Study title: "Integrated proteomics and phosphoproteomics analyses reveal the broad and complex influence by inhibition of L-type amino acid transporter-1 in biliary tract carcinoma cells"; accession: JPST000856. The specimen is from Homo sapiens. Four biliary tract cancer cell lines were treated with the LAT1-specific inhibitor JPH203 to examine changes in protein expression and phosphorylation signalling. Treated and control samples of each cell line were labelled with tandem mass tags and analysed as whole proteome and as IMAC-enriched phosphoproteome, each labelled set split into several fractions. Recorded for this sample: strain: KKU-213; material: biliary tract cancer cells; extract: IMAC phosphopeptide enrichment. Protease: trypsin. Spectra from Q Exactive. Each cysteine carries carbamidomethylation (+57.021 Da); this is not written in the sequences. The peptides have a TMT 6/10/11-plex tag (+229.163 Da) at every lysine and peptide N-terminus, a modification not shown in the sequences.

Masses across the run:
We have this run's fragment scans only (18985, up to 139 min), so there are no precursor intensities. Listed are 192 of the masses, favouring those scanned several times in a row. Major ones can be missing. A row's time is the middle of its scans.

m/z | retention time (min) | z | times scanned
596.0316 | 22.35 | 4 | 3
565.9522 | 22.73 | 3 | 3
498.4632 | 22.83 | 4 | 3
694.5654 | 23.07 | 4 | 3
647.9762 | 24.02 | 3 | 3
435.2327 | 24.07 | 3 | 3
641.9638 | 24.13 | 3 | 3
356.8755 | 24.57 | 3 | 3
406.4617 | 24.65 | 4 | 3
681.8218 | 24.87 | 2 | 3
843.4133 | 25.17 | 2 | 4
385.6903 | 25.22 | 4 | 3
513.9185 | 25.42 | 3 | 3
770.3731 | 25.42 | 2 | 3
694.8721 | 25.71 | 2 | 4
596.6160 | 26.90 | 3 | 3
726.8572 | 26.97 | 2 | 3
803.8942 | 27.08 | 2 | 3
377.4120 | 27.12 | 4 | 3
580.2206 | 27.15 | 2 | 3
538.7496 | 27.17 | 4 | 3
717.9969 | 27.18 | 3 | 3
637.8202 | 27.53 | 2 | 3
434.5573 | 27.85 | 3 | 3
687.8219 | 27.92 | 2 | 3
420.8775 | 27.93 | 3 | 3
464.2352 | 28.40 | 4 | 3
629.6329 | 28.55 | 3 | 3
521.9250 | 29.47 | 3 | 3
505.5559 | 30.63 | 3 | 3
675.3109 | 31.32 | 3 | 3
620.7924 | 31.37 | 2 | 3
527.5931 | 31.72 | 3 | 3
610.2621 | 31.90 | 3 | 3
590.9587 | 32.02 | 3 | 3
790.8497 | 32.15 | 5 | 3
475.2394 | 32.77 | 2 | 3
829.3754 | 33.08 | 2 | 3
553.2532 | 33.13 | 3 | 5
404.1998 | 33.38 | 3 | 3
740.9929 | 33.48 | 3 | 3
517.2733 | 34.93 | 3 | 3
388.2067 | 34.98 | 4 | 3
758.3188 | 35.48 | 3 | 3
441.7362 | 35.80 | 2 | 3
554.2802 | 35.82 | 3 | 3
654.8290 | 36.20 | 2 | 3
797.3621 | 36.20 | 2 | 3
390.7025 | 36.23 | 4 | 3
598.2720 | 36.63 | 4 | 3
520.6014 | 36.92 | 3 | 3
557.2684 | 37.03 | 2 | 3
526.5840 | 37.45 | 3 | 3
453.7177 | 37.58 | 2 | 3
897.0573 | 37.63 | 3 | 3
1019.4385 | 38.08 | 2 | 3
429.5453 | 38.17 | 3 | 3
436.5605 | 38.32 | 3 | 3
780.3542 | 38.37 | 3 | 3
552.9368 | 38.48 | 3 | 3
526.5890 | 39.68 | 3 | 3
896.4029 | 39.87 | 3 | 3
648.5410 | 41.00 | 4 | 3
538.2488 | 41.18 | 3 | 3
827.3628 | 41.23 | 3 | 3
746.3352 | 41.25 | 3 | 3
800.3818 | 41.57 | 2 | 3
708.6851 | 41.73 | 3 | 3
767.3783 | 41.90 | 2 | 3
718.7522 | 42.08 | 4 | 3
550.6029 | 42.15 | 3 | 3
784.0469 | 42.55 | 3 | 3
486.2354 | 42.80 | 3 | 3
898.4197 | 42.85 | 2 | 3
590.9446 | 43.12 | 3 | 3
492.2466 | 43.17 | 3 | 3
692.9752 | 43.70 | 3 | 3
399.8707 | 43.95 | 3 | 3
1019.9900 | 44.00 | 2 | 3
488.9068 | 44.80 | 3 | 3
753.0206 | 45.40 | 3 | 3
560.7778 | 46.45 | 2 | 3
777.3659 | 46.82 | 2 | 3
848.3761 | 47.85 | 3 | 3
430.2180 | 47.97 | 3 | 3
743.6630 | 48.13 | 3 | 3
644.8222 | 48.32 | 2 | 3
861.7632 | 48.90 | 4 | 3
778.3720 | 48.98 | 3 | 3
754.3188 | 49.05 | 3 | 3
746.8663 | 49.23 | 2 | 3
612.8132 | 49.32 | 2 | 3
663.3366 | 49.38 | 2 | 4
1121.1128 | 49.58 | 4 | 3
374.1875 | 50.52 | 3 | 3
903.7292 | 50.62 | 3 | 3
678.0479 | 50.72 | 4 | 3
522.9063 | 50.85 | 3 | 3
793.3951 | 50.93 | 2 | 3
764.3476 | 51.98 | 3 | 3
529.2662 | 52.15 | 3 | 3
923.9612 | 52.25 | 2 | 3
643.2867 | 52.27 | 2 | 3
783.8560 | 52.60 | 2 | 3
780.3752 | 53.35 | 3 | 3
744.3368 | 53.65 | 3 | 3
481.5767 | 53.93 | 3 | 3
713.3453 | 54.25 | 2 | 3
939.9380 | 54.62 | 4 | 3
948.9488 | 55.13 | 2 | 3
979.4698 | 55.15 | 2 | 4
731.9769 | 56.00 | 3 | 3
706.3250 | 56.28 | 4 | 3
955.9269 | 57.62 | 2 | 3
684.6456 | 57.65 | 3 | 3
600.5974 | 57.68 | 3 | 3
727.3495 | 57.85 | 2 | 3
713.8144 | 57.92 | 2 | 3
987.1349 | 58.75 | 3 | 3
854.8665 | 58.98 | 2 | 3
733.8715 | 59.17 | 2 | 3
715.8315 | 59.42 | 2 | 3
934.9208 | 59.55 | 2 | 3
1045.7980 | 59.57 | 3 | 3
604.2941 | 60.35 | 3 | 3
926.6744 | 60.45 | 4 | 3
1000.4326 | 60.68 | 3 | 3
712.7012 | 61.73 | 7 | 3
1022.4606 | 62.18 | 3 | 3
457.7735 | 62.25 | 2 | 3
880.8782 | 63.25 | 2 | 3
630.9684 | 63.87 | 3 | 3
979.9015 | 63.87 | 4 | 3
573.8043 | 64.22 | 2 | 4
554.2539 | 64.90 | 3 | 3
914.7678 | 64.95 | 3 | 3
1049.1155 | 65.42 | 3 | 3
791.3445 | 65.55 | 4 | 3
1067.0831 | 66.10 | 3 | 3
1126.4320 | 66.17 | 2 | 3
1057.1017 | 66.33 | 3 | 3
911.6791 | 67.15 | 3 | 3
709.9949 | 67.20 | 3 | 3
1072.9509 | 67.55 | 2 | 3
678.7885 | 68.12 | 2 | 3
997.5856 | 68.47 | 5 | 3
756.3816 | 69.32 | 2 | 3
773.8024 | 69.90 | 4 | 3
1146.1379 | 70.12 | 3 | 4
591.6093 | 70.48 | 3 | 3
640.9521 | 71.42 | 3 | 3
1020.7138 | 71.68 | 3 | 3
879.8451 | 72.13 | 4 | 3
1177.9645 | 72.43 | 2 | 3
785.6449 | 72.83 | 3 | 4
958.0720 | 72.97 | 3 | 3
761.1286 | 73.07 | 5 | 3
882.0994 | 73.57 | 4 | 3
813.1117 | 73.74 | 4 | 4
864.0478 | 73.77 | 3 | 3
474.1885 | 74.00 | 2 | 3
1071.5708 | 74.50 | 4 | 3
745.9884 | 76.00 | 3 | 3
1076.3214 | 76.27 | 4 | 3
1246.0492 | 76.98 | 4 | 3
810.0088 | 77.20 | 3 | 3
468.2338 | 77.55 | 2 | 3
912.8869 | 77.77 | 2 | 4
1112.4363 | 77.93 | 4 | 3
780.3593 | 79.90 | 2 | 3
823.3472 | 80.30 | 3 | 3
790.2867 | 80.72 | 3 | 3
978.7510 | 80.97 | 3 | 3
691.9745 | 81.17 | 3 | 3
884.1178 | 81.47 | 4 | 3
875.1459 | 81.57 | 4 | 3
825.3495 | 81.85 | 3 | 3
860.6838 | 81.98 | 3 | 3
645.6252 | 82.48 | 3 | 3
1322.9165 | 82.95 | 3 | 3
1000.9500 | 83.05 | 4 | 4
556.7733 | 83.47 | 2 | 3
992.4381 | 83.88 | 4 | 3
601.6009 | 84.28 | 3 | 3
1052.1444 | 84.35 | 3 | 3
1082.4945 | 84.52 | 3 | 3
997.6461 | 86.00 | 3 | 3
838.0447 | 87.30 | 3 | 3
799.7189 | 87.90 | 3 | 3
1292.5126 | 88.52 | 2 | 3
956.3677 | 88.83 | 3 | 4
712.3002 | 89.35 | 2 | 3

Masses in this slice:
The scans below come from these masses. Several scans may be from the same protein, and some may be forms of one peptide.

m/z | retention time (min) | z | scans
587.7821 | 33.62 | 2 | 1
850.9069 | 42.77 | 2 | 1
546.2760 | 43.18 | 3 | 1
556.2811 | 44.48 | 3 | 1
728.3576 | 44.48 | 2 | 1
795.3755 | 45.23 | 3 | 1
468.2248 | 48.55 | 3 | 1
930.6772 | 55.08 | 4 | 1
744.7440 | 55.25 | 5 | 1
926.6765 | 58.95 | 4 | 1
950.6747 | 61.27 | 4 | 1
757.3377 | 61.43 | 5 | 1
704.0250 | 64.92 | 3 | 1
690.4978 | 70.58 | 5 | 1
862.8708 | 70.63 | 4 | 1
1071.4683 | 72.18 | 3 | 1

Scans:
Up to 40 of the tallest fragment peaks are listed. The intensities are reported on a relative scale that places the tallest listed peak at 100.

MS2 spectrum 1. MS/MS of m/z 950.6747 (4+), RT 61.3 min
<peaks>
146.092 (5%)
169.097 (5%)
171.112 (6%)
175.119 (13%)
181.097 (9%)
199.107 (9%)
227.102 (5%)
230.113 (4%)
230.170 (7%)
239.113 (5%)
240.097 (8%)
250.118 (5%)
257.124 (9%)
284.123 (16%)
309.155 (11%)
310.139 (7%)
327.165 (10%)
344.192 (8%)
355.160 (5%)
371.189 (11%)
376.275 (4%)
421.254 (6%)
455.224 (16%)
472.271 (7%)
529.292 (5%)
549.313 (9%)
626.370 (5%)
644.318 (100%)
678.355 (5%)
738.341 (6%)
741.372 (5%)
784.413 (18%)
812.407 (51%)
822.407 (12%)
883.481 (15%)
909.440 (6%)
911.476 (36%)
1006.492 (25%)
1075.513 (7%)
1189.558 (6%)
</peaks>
Best candidate: GGQGDPAVPAQQPADPST[+79.9663]PERQSS[+79.9663]PSGS[+79.9663]EQLVR
P(correct): 5%
Other candidates: GGQGDPAVPAQQPADPSTPERQS[+79.9663]S[+79.9663]PSGS[+79.9663]EQLVR (confidence 5%); GGQGDPAVPAQQPADPST[+79.9663]PERQSS[+79.9663]PS[+79.9663]GSEQLVR (confidence 5%); GGQGDPAVPAQQPADPSTPERQSS[+79.9663]PS[+79.9663]GS[+79.9663]EQLVR (confidence 5%); something else (confidence 80%)
These differ only in where the modification sits.
From: Zinc finger protein 185 (ZNF185, O15231), if the peptide is right
Marked peaks (best match):
644.318	b5
812.407	b7
911.476	b8
784.413	a7
284.123	internal-DPA
883.481	a8
175.119	y1
371.189	internal-EQL
199.107	internal-PE-CO
257.124	internal-QQ
230.170	whole tag
472.271	b3
171.112	internal-AV
169.097	internal-PA
529.292	b4
741.372	b6
227.102	internal-PE

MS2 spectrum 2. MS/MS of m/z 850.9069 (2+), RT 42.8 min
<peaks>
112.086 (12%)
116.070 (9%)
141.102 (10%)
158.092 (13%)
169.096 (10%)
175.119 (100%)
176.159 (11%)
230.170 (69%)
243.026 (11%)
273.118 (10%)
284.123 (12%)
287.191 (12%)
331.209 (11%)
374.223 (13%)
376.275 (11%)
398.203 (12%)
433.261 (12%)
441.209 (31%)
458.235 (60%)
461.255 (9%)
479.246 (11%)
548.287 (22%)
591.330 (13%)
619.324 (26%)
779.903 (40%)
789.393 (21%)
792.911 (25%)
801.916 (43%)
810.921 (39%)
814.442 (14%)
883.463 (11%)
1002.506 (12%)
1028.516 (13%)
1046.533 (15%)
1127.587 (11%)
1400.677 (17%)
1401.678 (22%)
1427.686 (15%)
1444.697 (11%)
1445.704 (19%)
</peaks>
Best candidate: GSSSATS[+79.9663]VSAVPADR
P(correct): 90%
Other candidates: GSSSAT[+79.9663]SVSAVPADR (confidence 5%)
These differ only in where the modification sits.
From: Zinc finger protein 185 (ZNF185, O15231)
Marked peaks (best match):
175.119	y1
230.170	whole tag
458.235	y4
801.916	p-H3PO4++
441.209	y4-NH3
619.324	b5
548.287	b4
789.393	b7-H3PO4
1046.533	b10-H3PO4
814.442	y8
591.330	a5
374.223	b2
158.092	y1-NH3
287.191	b1
433.261	a3
284.123	internal-PAD
112.086	imm. R-NH3
883.463	y9-H3PO4
141.102	internal-PA-CO
273.118	y2-NH3
169.096	internal-PA
461.255	b3

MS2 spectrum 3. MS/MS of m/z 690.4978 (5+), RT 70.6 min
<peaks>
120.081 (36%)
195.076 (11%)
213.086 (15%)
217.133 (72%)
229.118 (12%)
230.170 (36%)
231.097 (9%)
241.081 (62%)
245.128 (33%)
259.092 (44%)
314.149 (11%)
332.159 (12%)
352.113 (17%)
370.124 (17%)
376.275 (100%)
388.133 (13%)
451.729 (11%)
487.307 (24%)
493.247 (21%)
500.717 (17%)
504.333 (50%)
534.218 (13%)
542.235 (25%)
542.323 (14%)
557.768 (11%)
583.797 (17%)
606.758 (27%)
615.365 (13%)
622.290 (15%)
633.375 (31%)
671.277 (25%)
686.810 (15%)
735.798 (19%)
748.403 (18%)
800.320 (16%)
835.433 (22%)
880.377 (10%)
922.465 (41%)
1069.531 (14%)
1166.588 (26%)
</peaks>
Best candidate: RS[+79.9663]STSGDT[+79.9663]EEEEEEEVVPFSSDEQK
P(correct): 35%
Other candidates: RSS[+79.9663]TSGDT[+79.9663]EEEEEEEVVPFSSDEQK (confidence 35%); RSSTS[+79.9663]GDT[+79.9663]EEEEEEEVVPFSSDEQK (confidence 20%); RSST[+79.9663]SGDT[+79.9663]EEEEEEEVVPFSSDEQK (confidence 10%)
These differ only in where the modification sits.
From: Zinc finger protein 185 (ZNF185, O15231)
Marked peaks (best match):
376.275	y1
217.133	internal-PF-CO
241.081	internal-EE-H2O
504.333	y2
259.092	internal-EE
922.465	y6
120.081	imm. F
230.170	whole tag
245.128	internal-PF
633.375	y3
606.758	b9-H3PO4++
1166.588	y8
542.235	b8-H3PO4++
671.277	b10-H3PO4++
487.307	y2-NH3
835.433	y5
735.798	b11-H3PO4++
748.403	y4
500.717	b7++
370.124	internal-EEE-H2O
583.797	y8++
800.320	b12-H3PO4++
622.290	b3-H2O
1069.531	y7
542.323	b3-H3PO4
388.133	internal-EEE
534.218	internal-PFSSD
615.365	y3-H2O
229.118	internal-EV
332.159	internal-PFS
451.729	b7-H3PO4++
314.149	internal-PFS-H2O
231.097	internal-EE-CO

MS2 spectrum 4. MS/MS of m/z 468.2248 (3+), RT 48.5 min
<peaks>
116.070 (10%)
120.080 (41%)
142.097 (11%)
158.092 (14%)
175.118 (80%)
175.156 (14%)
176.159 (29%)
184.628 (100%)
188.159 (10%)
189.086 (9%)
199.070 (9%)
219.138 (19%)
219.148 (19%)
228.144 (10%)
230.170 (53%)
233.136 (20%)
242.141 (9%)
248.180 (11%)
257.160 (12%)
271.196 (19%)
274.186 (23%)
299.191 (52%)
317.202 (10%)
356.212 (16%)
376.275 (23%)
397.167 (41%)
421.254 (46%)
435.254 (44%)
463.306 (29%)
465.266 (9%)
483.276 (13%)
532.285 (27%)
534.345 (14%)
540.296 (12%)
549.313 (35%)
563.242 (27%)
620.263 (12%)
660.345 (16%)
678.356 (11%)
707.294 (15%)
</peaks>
Best candidate: S[+79.9663]PSGSEQFVR
P(correct): 98%
From: Zinc finger protein 185 (ZNF185, O15231)
Marked peaks:
175.118	y1
230.170	whole tag
421.254	y3
397.167	b1
120.080	imm. F
549.313	y4
532.285	y4-NH3
563.242	b3-H2O
274.186	y2
660.345	y5-H2O
707.294	b5-H2O
158.092	y1-NH3
483.276	b3-H3PO4
540.296	b4-H3PO4
257.160	y2-NH3
620.263	b4-H2O
678.356	y5

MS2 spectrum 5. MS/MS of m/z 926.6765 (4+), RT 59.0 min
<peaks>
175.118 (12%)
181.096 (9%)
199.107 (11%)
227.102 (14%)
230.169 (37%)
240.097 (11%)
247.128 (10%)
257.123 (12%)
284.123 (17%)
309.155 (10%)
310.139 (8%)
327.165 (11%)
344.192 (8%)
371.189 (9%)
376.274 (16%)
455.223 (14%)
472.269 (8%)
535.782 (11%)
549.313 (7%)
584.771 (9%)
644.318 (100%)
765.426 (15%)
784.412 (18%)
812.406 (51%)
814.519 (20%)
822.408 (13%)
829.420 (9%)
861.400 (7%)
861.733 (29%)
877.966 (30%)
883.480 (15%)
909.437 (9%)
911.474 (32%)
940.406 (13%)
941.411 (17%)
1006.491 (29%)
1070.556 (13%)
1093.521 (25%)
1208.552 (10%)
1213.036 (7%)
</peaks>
Best candidate: GGQGDPAVPTQQPADPS[+79.9663]TPEQQN[+0.9840]SPSGSEQFVR
P(correct): 45%
Other candidates: GGQGDPAVPTQQPADPST[+79.9663]PEQQNSPSGSEQFVR with an M+1 precursor (confidence 20%); GGQGDPAVPT[+79.9663]QQPADPSTPEQQNSPSGSEQFVR with an M+1 precursor (confidence 10%); GGQGDPAVPTQQPADPS[+79.9663]TPEQQNSPSGSEQFVR with an M+1 precursor (confidence 10%); something else (confidence 15%)
From: Zinc finger protein 185 (ZNF185, O15231)
Marked peaks (best match):
644.318	b5
812.406	b7
230.169	whole tag
911.474	b8
1006.491	y9
1093.521	y10
784.412	a7
284.123	internal-DPA
883.480	a8
455.223	y8++
227.102	internal-PE
822.408	y7
257.123	internal-QQ
175.118	y1
327.165	internal-PTQ
199.107	internal-PT
309.155	internal-PTQ-H2O
1208.552	y11
909.437	y8
181.096	internal-PT-H2O
472.269	b3
549.313	y4

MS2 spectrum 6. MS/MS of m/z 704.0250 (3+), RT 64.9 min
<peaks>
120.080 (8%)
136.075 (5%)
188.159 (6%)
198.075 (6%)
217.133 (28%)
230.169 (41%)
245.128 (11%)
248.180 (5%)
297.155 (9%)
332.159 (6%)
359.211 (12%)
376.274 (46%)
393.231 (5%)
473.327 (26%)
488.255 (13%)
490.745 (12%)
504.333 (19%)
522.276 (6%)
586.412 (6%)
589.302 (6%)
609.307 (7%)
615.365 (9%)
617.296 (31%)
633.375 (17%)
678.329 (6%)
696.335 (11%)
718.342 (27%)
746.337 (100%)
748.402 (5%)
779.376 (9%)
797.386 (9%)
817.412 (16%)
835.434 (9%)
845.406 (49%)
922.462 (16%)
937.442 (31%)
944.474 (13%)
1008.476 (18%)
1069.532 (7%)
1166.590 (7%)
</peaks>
Best candidate: EEEEVVPFSSDEQK
P(correct): 99%
From: Zinc finger protein 185 (ZNF185, O15231)
Marked peaks:
746.337	b4
845.406	b5
376.274	y1
230.169	whole tag
617.296	b3
217.133	internal-PF-CO
718.342	a4
504.333	y2
633.375	y3
817.412	a5
922.462	y6
488.255	b2
944.474	b6
359.211	b1
245.128	internal-PF
835.434	y5
615.365	y3-H2O
120.080	imm. F
1166.590	y8
1069.532	y7
589.302	a3
332.159	internal-PFS
748.402	y4

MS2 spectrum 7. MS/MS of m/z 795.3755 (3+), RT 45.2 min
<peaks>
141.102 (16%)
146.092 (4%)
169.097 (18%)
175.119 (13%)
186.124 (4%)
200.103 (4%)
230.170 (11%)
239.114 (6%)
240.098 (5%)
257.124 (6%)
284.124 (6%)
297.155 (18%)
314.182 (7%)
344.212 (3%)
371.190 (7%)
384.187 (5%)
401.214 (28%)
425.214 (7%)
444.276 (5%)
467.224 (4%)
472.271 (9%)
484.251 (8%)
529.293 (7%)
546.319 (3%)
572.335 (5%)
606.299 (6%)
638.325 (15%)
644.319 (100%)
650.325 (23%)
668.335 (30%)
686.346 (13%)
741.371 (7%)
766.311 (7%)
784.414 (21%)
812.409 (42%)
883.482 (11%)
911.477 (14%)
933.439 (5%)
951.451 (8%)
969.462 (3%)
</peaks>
Best candidate: GGQGDPAVPAQQPADPST[+79.9663]PER
P(correct): 95%
From: Zinc finger protein 185 (ZNF185, O15231)
Marked peaks:
644.319	b5
812.409	b7
668.335	y6-H3PO4
401.214	y3
784.414	a7
297.155	internal-PAQ
169.097	internal-PA
141.102	internal-PA-CO
911.477	b8
175.119	y1
230.170	whole tag
883.482	a8
472.271	b3
484.251	y4-H3PO4
951.451	y9-H3PO4
425.214	internal-PAQQ
766.311	y6
529.293	b4
741.371	b6
257.124	internal-QQ
284.124	internal-DPA
384.187	y3-NH3
444.276	a3
200.103	internal-AQ
344.212	b2

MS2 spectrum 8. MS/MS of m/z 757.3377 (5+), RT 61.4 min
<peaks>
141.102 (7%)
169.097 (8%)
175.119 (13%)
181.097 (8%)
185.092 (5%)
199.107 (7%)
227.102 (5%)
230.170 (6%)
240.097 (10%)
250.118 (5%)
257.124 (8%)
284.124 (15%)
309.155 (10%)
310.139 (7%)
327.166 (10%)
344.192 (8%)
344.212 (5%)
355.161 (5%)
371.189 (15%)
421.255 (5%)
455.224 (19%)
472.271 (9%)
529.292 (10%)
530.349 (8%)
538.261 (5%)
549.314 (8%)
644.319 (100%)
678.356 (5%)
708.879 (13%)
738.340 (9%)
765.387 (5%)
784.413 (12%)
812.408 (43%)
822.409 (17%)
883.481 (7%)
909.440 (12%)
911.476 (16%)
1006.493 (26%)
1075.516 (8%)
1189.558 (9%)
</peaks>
Compared with scan 4, the neutral mass is about 2380.00 Da heavier. The peaks in common include scan 4's y1, y3, y4 and y5.
Best candidate: GGQGDPAVPTQQPADPST[+79.9663]PEQQNS[+79.9663]PSGSEQFVR
P(correct): 70%
Other candidates: GGQGDPAVPTQQPADPS[+79.9663]TPEQQNS[+79.9663]PSGSEQFVR (confidence 25%)
These differ only in where the modification sits.
From: Zinc finger protein 185 (ZNF185, O15231)
Marked peaks (best match):
644.319	b5
812.408	b7
1006.493	y9
455.224	y8++
822.409	y7
911.476	b8
284.124	internal-DPA
175.119	y1
909.440	y8
784.413	a7
309.155	internal-PTQ-H2O
529.292	b4
327.166	internal-PTQ
472.271	b3
1189.558	y11-H3PO4
169.097	internal-PA
549.314	y4
1075.516	y10-H3PO4
181.097	internal-PT-H2O
257.124	internal-QQ
883.481	a8
199.107	internal-PT
141.102	internal-PA-CO
230.170	whole tag
765.387	y6
538.261	y10-H3PO4++
421.255	y3
227.102	internal-PE
185.092	internal-PS
678.356	y5
355.161	internal-PEQ
344.212	b2

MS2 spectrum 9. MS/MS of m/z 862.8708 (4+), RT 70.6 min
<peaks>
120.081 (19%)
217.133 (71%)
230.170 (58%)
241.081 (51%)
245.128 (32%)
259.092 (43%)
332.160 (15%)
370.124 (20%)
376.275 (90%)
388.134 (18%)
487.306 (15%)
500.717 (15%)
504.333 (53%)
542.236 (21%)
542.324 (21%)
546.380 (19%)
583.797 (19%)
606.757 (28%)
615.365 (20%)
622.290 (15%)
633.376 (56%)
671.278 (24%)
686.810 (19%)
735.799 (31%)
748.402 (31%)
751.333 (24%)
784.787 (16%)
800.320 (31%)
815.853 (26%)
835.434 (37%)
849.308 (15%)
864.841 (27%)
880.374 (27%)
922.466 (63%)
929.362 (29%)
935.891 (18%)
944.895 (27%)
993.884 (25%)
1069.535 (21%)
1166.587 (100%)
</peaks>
Best candidate: RS[+79.9663]STSGDT[+79.9663]EEEEEEEVVPFSSDEQK
P(correct): 25%
Other candidates: RSS[+79.9663]TSGDT[+79.9663]EEEEEEEVVPFSSDEQK (confidence 25%); RSSTS[+79.9663]GDT[+79.9663]EEEEEEEVVPFSSDEQK (confidence 15%); RSST[+79.9663]SGDT[+79.9663]EEEEEEEVVPFSSDEQK (confidence 5%); something else (confidence 30%)
These differ only in where the modification sits.
From: Zinc finger protein 185 (ZNF185, O15231), if the peptide is right
Marked peaks (best match):
1166.587	y8
376.275	y1
217.133	internal-PF-CO
922.466	y6
230.170	whole tag
633.376	y3
504.333	y2
241.081	internal-EE-H2O
259.092	internal-EE
835.434	y5
245.128	internal-PF
800.320	b12-H3PO4++
748.402	y4
735.799	b11-H3PO4++
929.362	b14-H3PO4++
606.757	b9-H3PO4++
864.841	b13-H3PO4++
993.884	b15-H3PO4++
671.278	b10-H3PO4++
542.324	b3-H3PO4
1069.535	y7
542.236	b8-H3PO4++
615.365	y3-H2O
370.124	internal-EEE-H2O
583.797	y8++
120.081	imm. F
388.134	internal-EEE
784.787	b11++
500.717	b7++
332.160	internal-PFS
849.308	b12++
487.306	y2-NH3
622.290	b3-H2O

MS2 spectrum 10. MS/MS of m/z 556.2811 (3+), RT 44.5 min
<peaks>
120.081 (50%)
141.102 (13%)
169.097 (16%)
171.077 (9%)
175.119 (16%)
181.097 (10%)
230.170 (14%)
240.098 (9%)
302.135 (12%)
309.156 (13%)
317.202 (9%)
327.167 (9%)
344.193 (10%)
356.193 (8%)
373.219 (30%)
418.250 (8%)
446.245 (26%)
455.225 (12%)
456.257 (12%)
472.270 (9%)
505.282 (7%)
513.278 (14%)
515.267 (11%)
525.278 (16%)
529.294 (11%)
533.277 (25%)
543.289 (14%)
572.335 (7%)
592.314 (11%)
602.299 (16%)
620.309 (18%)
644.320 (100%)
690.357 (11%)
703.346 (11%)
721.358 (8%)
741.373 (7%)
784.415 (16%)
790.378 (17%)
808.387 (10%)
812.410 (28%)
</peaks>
Best candidate: GGQGDPAVPTQQPAD
P(correct): 85%
Other candidates: something else (confidence 15%)
From: Zinc finger protein 185 (ZNF185, O15231)
Marked peaks:
644.320	b5
812.410	b7
784.415	a7
230.170	whole tag
309.156	internal-PTQ-H2O
302.135	y3
455.225	internal-PTQQ
529.294	b4
472.270	b3
327.167	internal-PTQ
741.373	b6

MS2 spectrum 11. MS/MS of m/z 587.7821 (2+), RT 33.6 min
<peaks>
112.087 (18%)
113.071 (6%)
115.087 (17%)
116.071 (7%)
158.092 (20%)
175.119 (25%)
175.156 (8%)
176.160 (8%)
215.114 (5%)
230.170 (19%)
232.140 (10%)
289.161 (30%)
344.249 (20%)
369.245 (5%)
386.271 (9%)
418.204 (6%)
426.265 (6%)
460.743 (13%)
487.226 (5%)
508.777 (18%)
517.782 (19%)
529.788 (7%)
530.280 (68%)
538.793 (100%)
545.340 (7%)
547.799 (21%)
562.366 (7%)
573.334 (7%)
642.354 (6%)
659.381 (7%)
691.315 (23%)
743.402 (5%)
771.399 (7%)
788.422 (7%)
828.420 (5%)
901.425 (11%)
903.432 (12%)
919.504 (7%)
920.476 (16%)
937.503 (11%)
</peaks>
Best candidate: RGFS[+79.9663]EGGR
P(correct): 99%
From: Sarcoplasmic/endoplasmic reticulum calcium ATPase regulator ARLN (ARLN, Q8WVX3)
Marked peaks:
538.793	p-H3PO4++
289.161	y3
175.119	y1
691.315	y7-H3PO4
158.092	y1-NH3
230.170	whole tag
112.087	imm. R-NH3
232.140	y2
386.271	b1
573.334	b3-NH3
788.422	b5-H3PO4
659.381	b4-H3PO4
562.366	a3
418.204	y4
426.265	b2-NH3
487.226	y5-H3PO4
215.114	y2-NH3

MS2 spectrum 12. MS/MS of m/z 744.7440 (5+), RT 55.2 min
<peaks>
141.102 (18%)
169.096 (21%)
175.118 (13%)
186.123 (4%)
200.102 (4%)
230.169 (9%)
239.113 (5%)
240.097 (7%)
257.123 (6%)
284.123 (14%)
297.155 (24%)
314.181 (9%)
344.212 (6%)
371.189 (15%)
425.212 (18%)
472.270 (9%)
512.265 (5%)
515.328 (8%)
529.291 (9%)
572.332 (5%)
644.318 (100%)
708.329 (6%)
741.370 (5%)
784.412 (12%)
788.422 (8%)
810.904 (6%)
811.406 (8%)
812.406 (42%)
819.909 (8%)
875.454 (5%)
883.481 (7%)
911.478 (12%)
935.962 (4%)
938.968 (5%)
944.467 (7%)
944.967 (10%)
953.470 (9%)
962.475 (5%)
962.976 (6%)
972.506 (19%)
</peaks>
Relative to scan 7, this peptide measures about 1335.58 Da heavier. Recurring here: that scan's b2, b3, b4, b5, b6, b7, b8 and y1.
Best candidate: GGQGDPAVPAQQPADPST[+79.9663]PERQSS[+79.9663]PSGSEQLVR
P(correct): 55%
Other candidates: GGQGDPAVPAQQPADPS[+79.9663]TPERQSS[+79.9663]PSGSEQLVR (confidence 15%); GGQGDPAVPAQQPADPST[+79.9663]PERQS[+79.9663]SPSGSEQLVR (confidence 10%); something else (confidence 20%)
These differ only in where the modification sits.
From: Zinc finger protein 185 (ZNF185, O15231), if the peptide is right
Marked peaks (best match):
644.318	b5
812.406	b7
297.155	internal-PAQ
169.096	internal-PA
972.506	y9
141.102	internal-PA-CO
425.212	internal-PAQQ
371.189	internal-EQL
284.123	internal-DPA
175.118	y1
911.478	b8
784.412	a7
472.270	b3
529.291	b4
230.169	whole tag
819.909	y15-H3PO4++
788.422	y7
515.328	y4
883.481	a8
257.123	internal-QQ
344.212	b2
512.265	b4-NH3
875.454	y8
741.370	b6
200.102	internal-AQ

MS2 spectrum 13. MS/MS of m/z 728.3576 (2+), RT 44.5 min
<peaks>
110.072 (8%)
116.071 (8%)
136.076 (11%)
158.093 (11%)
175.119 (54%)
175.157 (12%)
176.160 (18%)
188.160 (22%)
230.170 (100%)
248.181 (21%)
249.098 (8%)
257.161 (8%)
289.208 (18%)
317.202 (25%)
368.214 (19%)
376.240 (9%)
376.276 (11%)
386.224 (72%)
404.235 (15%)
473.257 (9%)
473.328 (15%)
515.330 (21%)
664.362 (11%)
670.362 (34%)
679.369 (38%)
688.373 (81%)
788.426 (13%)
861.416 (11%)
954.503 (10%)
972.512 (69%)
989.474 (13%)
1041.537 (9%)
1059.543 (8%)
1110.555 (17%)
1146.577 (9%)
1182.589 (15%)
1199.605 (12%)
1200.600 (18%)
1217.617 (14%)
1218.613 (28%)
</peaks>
Best candidate: SS[+79.9663]PSGSEQLVR
P(correct): 85%
Other candidates: SSPS[+79.9663]GSEQLVR (confidence 10%)
These differ only in where the modification sits.
From: Zinc finger protein 185 (ZNF185, O15231)
Marked peaks (best match):
230.170	whole tag
386.224	b2-H3PO4
972.512	y9
175.119	y1
679.369	p-H3PO4++
317.202	b1
515.330	y4
289.208	a1
788.426	y7
158.093	y1-NH3
954.503	y9-H2O
1041.537	y10-H3PO4
257.161	y2-NH3

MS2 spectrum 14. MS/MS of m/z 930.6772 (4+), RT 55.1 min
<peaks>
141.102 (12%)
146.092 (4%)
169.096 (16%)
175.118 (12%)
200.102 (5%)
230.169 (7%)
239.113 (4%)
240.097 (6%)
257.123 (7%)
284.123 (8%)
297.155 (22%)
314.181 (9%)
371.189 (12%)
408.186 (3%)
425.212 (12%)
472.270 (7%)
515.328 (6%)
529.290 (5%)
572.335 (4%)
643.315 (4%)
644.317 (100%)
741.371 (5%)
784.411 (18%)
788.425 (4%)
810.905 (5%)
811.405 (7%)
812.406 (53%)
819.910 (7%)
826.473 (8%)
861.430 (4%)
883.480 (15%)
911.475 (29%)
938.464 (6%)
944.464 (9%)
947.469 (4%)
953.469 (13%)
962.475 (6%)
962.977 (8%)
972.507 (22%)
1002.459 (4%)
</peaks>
Compared with scan 7, the neutral mass is about 1335.58 Da heavier. The peaks in common include scan 7's b3, b4, b5, b6, b7, b8 and y1.
Best candidate: GGQGDPAVPAQQPADPST[+79.9663]PERQSS[+79.9663]PSGSEQLVR
P(correct): 50%
Other candidates: GGQGDPAVPAQQPADPS[+79.9663]TPERQSS[+79.9663]PSGSEQLVR (confidence 20%); GGQGDPAVPAQQPADPST[+79.9663]PERQS[+79.9663]SPSGSEQLVR (confidence 10%); something else (confidence 20%)
These differ only in where the modification sits.
From: Zinc finger protein 185 (ZNF185, O15231), if the peptide is right
Marked peaks (best match):
644.317	b5
812.406	b7
911.475	b8
297.155	internal-PAQ
972.507	y9
784.411	a7
169.096	internal-PA
883.480	a8
425.212	internal-PAQQ
175.118	y1
141.102	internal-PA-CO
371.189	internal-EQL
284.123	internal-DPA
230.169	whole tag
257.123	internal-QQ
472.270	b3
819.910	y15-H3PO4++
515.328	y4
529.290	b4
741.371	b6
200.102	internal-AQ
788.425	y7
1002.459	y18-H3PO4++

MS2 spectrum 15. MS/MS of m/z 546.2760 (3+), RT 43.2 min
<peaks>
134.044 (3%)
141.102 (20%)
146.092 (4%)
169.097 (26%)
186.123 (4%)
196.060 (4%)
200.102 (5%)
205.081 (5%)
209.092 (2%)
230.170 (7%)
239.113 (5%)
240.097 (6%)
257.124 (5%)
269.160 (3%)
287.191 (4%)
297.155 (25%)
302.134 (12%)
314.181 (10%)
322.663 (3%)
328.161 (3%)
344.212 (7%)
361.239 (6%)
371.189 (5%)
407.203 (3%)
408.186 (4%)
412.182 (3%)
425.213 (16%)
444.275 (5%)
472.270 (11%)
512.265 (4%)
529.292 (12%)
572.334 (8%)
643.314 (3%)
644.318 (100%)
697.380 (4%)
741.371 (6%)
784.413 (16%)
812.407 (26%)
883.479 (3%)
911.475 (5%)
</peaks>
Compared with scan 7, this peptide measures about 747.30 Da lighter. The peaks in common include scan 7's b2, b3, b4, b5, b6, b7 and b8.
Best candidate: GGQGDPAVPAQQPAD
P(correct): 99%
From: Zinc finger protein 185 (ZNF185, O15231)
Marked peaks:
644.318	b5
812.407	b7
169.097	internal-PA
297.155	internal-PAQ
141.102	internal-PA-CO
425.213	internal-PAQQ
784.413	a7
302.134	y3
529.292	b4
472.270	b3
230.170	whole tag
344.212	b2
741.371	b6
257.124	internal-QQ
444.275	a3
205.081	y2
200.102	internal-AQ
911.475	b8
512.265	b4-NH3
287.191	b1
883.479	a8
134.044	y1
412.182	y4-H2O
328.161	internal-AQQ

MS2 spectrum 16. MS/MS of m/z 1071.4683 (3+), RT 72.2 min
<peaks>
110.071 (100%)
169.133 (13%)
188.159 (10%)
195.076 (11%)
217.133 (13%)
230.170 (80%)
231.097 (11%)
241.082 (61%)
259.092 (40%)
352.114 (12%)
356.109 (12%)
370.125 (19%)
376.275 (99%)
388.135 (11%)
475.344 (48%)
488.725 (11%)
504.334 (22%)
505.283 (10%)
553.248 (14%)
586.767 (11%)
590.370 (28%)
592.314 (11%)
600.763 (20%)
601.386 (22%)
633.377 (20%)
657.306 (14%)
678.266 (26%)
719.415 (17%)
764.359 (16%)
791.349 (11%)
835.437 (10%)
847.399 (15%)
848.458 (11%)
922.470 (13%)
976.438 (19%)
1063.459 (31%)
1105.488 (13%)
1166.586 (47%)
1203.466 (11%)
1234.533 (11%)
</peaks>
Relative to scan 6, the neutral mass is about 1102.33 Da heavier. Shared peaks include that scan's y1, y2, y3, y5, y6 and y8.
Best candidate: SSTSGDT[+79.9663]EEEEEEEVVPFSSDEQK
P(correct): 99%
From: Zinc finger protein 185 (ZNF185, O15231)
Marked peaks:
376.275	y1
230.170	whole tag
1166.586	y8
504.334	y2
633.377	y3
976.438	b8-H3PO4
370.125	internal-EEE-H2O
764.359	b6
847.399	b7-H3PO4
922.470	y6
1105.488	b9-H3PO4
388.135	internal-EEE
1234.533	b10-H3PO4
1203.466	b9
592.314	b4
835.437	y5
505.283	b3

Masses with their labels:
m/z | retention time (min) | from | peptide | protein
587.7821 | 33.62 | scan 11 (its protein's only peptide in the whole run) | RGFS[+79.9663]EGGR | ARLN (rests on one peptide)
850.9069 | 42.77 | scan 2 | GSSSATS[+79.9663]VSAVPADR (site uncertain) | ZNF185
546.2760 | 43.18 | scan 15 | GGQGDPAVPAQQPAD | ZNF185
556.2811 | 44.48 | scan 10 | GGQGDPAVPTQQPAD | ZNF185
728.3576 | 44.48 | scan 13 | SS[+79.9663]PSGSEQLVR (site uncertain) | ZNF185
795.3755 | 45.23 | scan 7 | GGQGDPAVPAQQPADPST[+79.9663]PER | ZNF185
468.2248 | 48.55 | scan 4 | S[+79.9663]PSGSEQFVR | ZNF185
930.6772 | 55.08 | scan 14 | GGQGDPAVPAQQPADPST[+79.9663]PERQSS[+79.9663]PSGSEQLVR (uncertain) | ZNF185, if the peptide is right
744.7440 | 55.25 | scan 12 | GGQGDPAVPAQQPADPST[+79.9663]PERQSS[+79.9663]PSGSEQLVR (uncertain) | ZNF185, if the peptide is right
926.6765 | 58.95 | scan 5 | GGQGDPAVPTQQPADPS[+79.9663]TPEQQN[+0.9840]SPSGSEQFVR (modification uncertain) | ZNF185
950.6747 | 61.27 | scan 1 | GGQGDPAVPAQQPADPST[+79.9663]PERQSS[+79.9663]PSGS[+79.9663]EQLVR (only a guess) | ZNF185, if the peptide is right
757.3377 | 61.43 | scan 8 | GGQGDPAVPTQQPADPST[+79.9663]PEQQNS[+79.9663]PSGSEQFVR (site uncertain) | ZNF185
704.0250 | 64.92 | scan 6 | EEEEVVPFSSDEQK | ZNF185
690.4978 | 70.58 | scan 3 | RS[+79.9663]STSGDT[+79.9663]EEEEEEEVVPFSSDEQK (site uncertain) | ZNF185
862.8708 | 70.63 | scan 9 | RS[+79.9663]STSGDT[+79.9663]EEEEEEEVVPFSSDEQK (only a guess) | ZNF185, if the peptide is right
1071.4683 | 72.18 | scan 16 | SSTSGDT[+79.9663]EEEEEEEVVPFSSDEQK | ZNF185

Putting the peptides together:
- Scans 2, 3, 4, 5, 6, 7, 8, 10, 13, 15 and 16: 10 peptides of Zinc finger protein 185 (ZNF185, O15231). These scans cover residues 151-175, 372-386, 430-450, 452-462 and 496-528 of its 689 residues. Scans 1, 9, 12 and 14 may belong here too.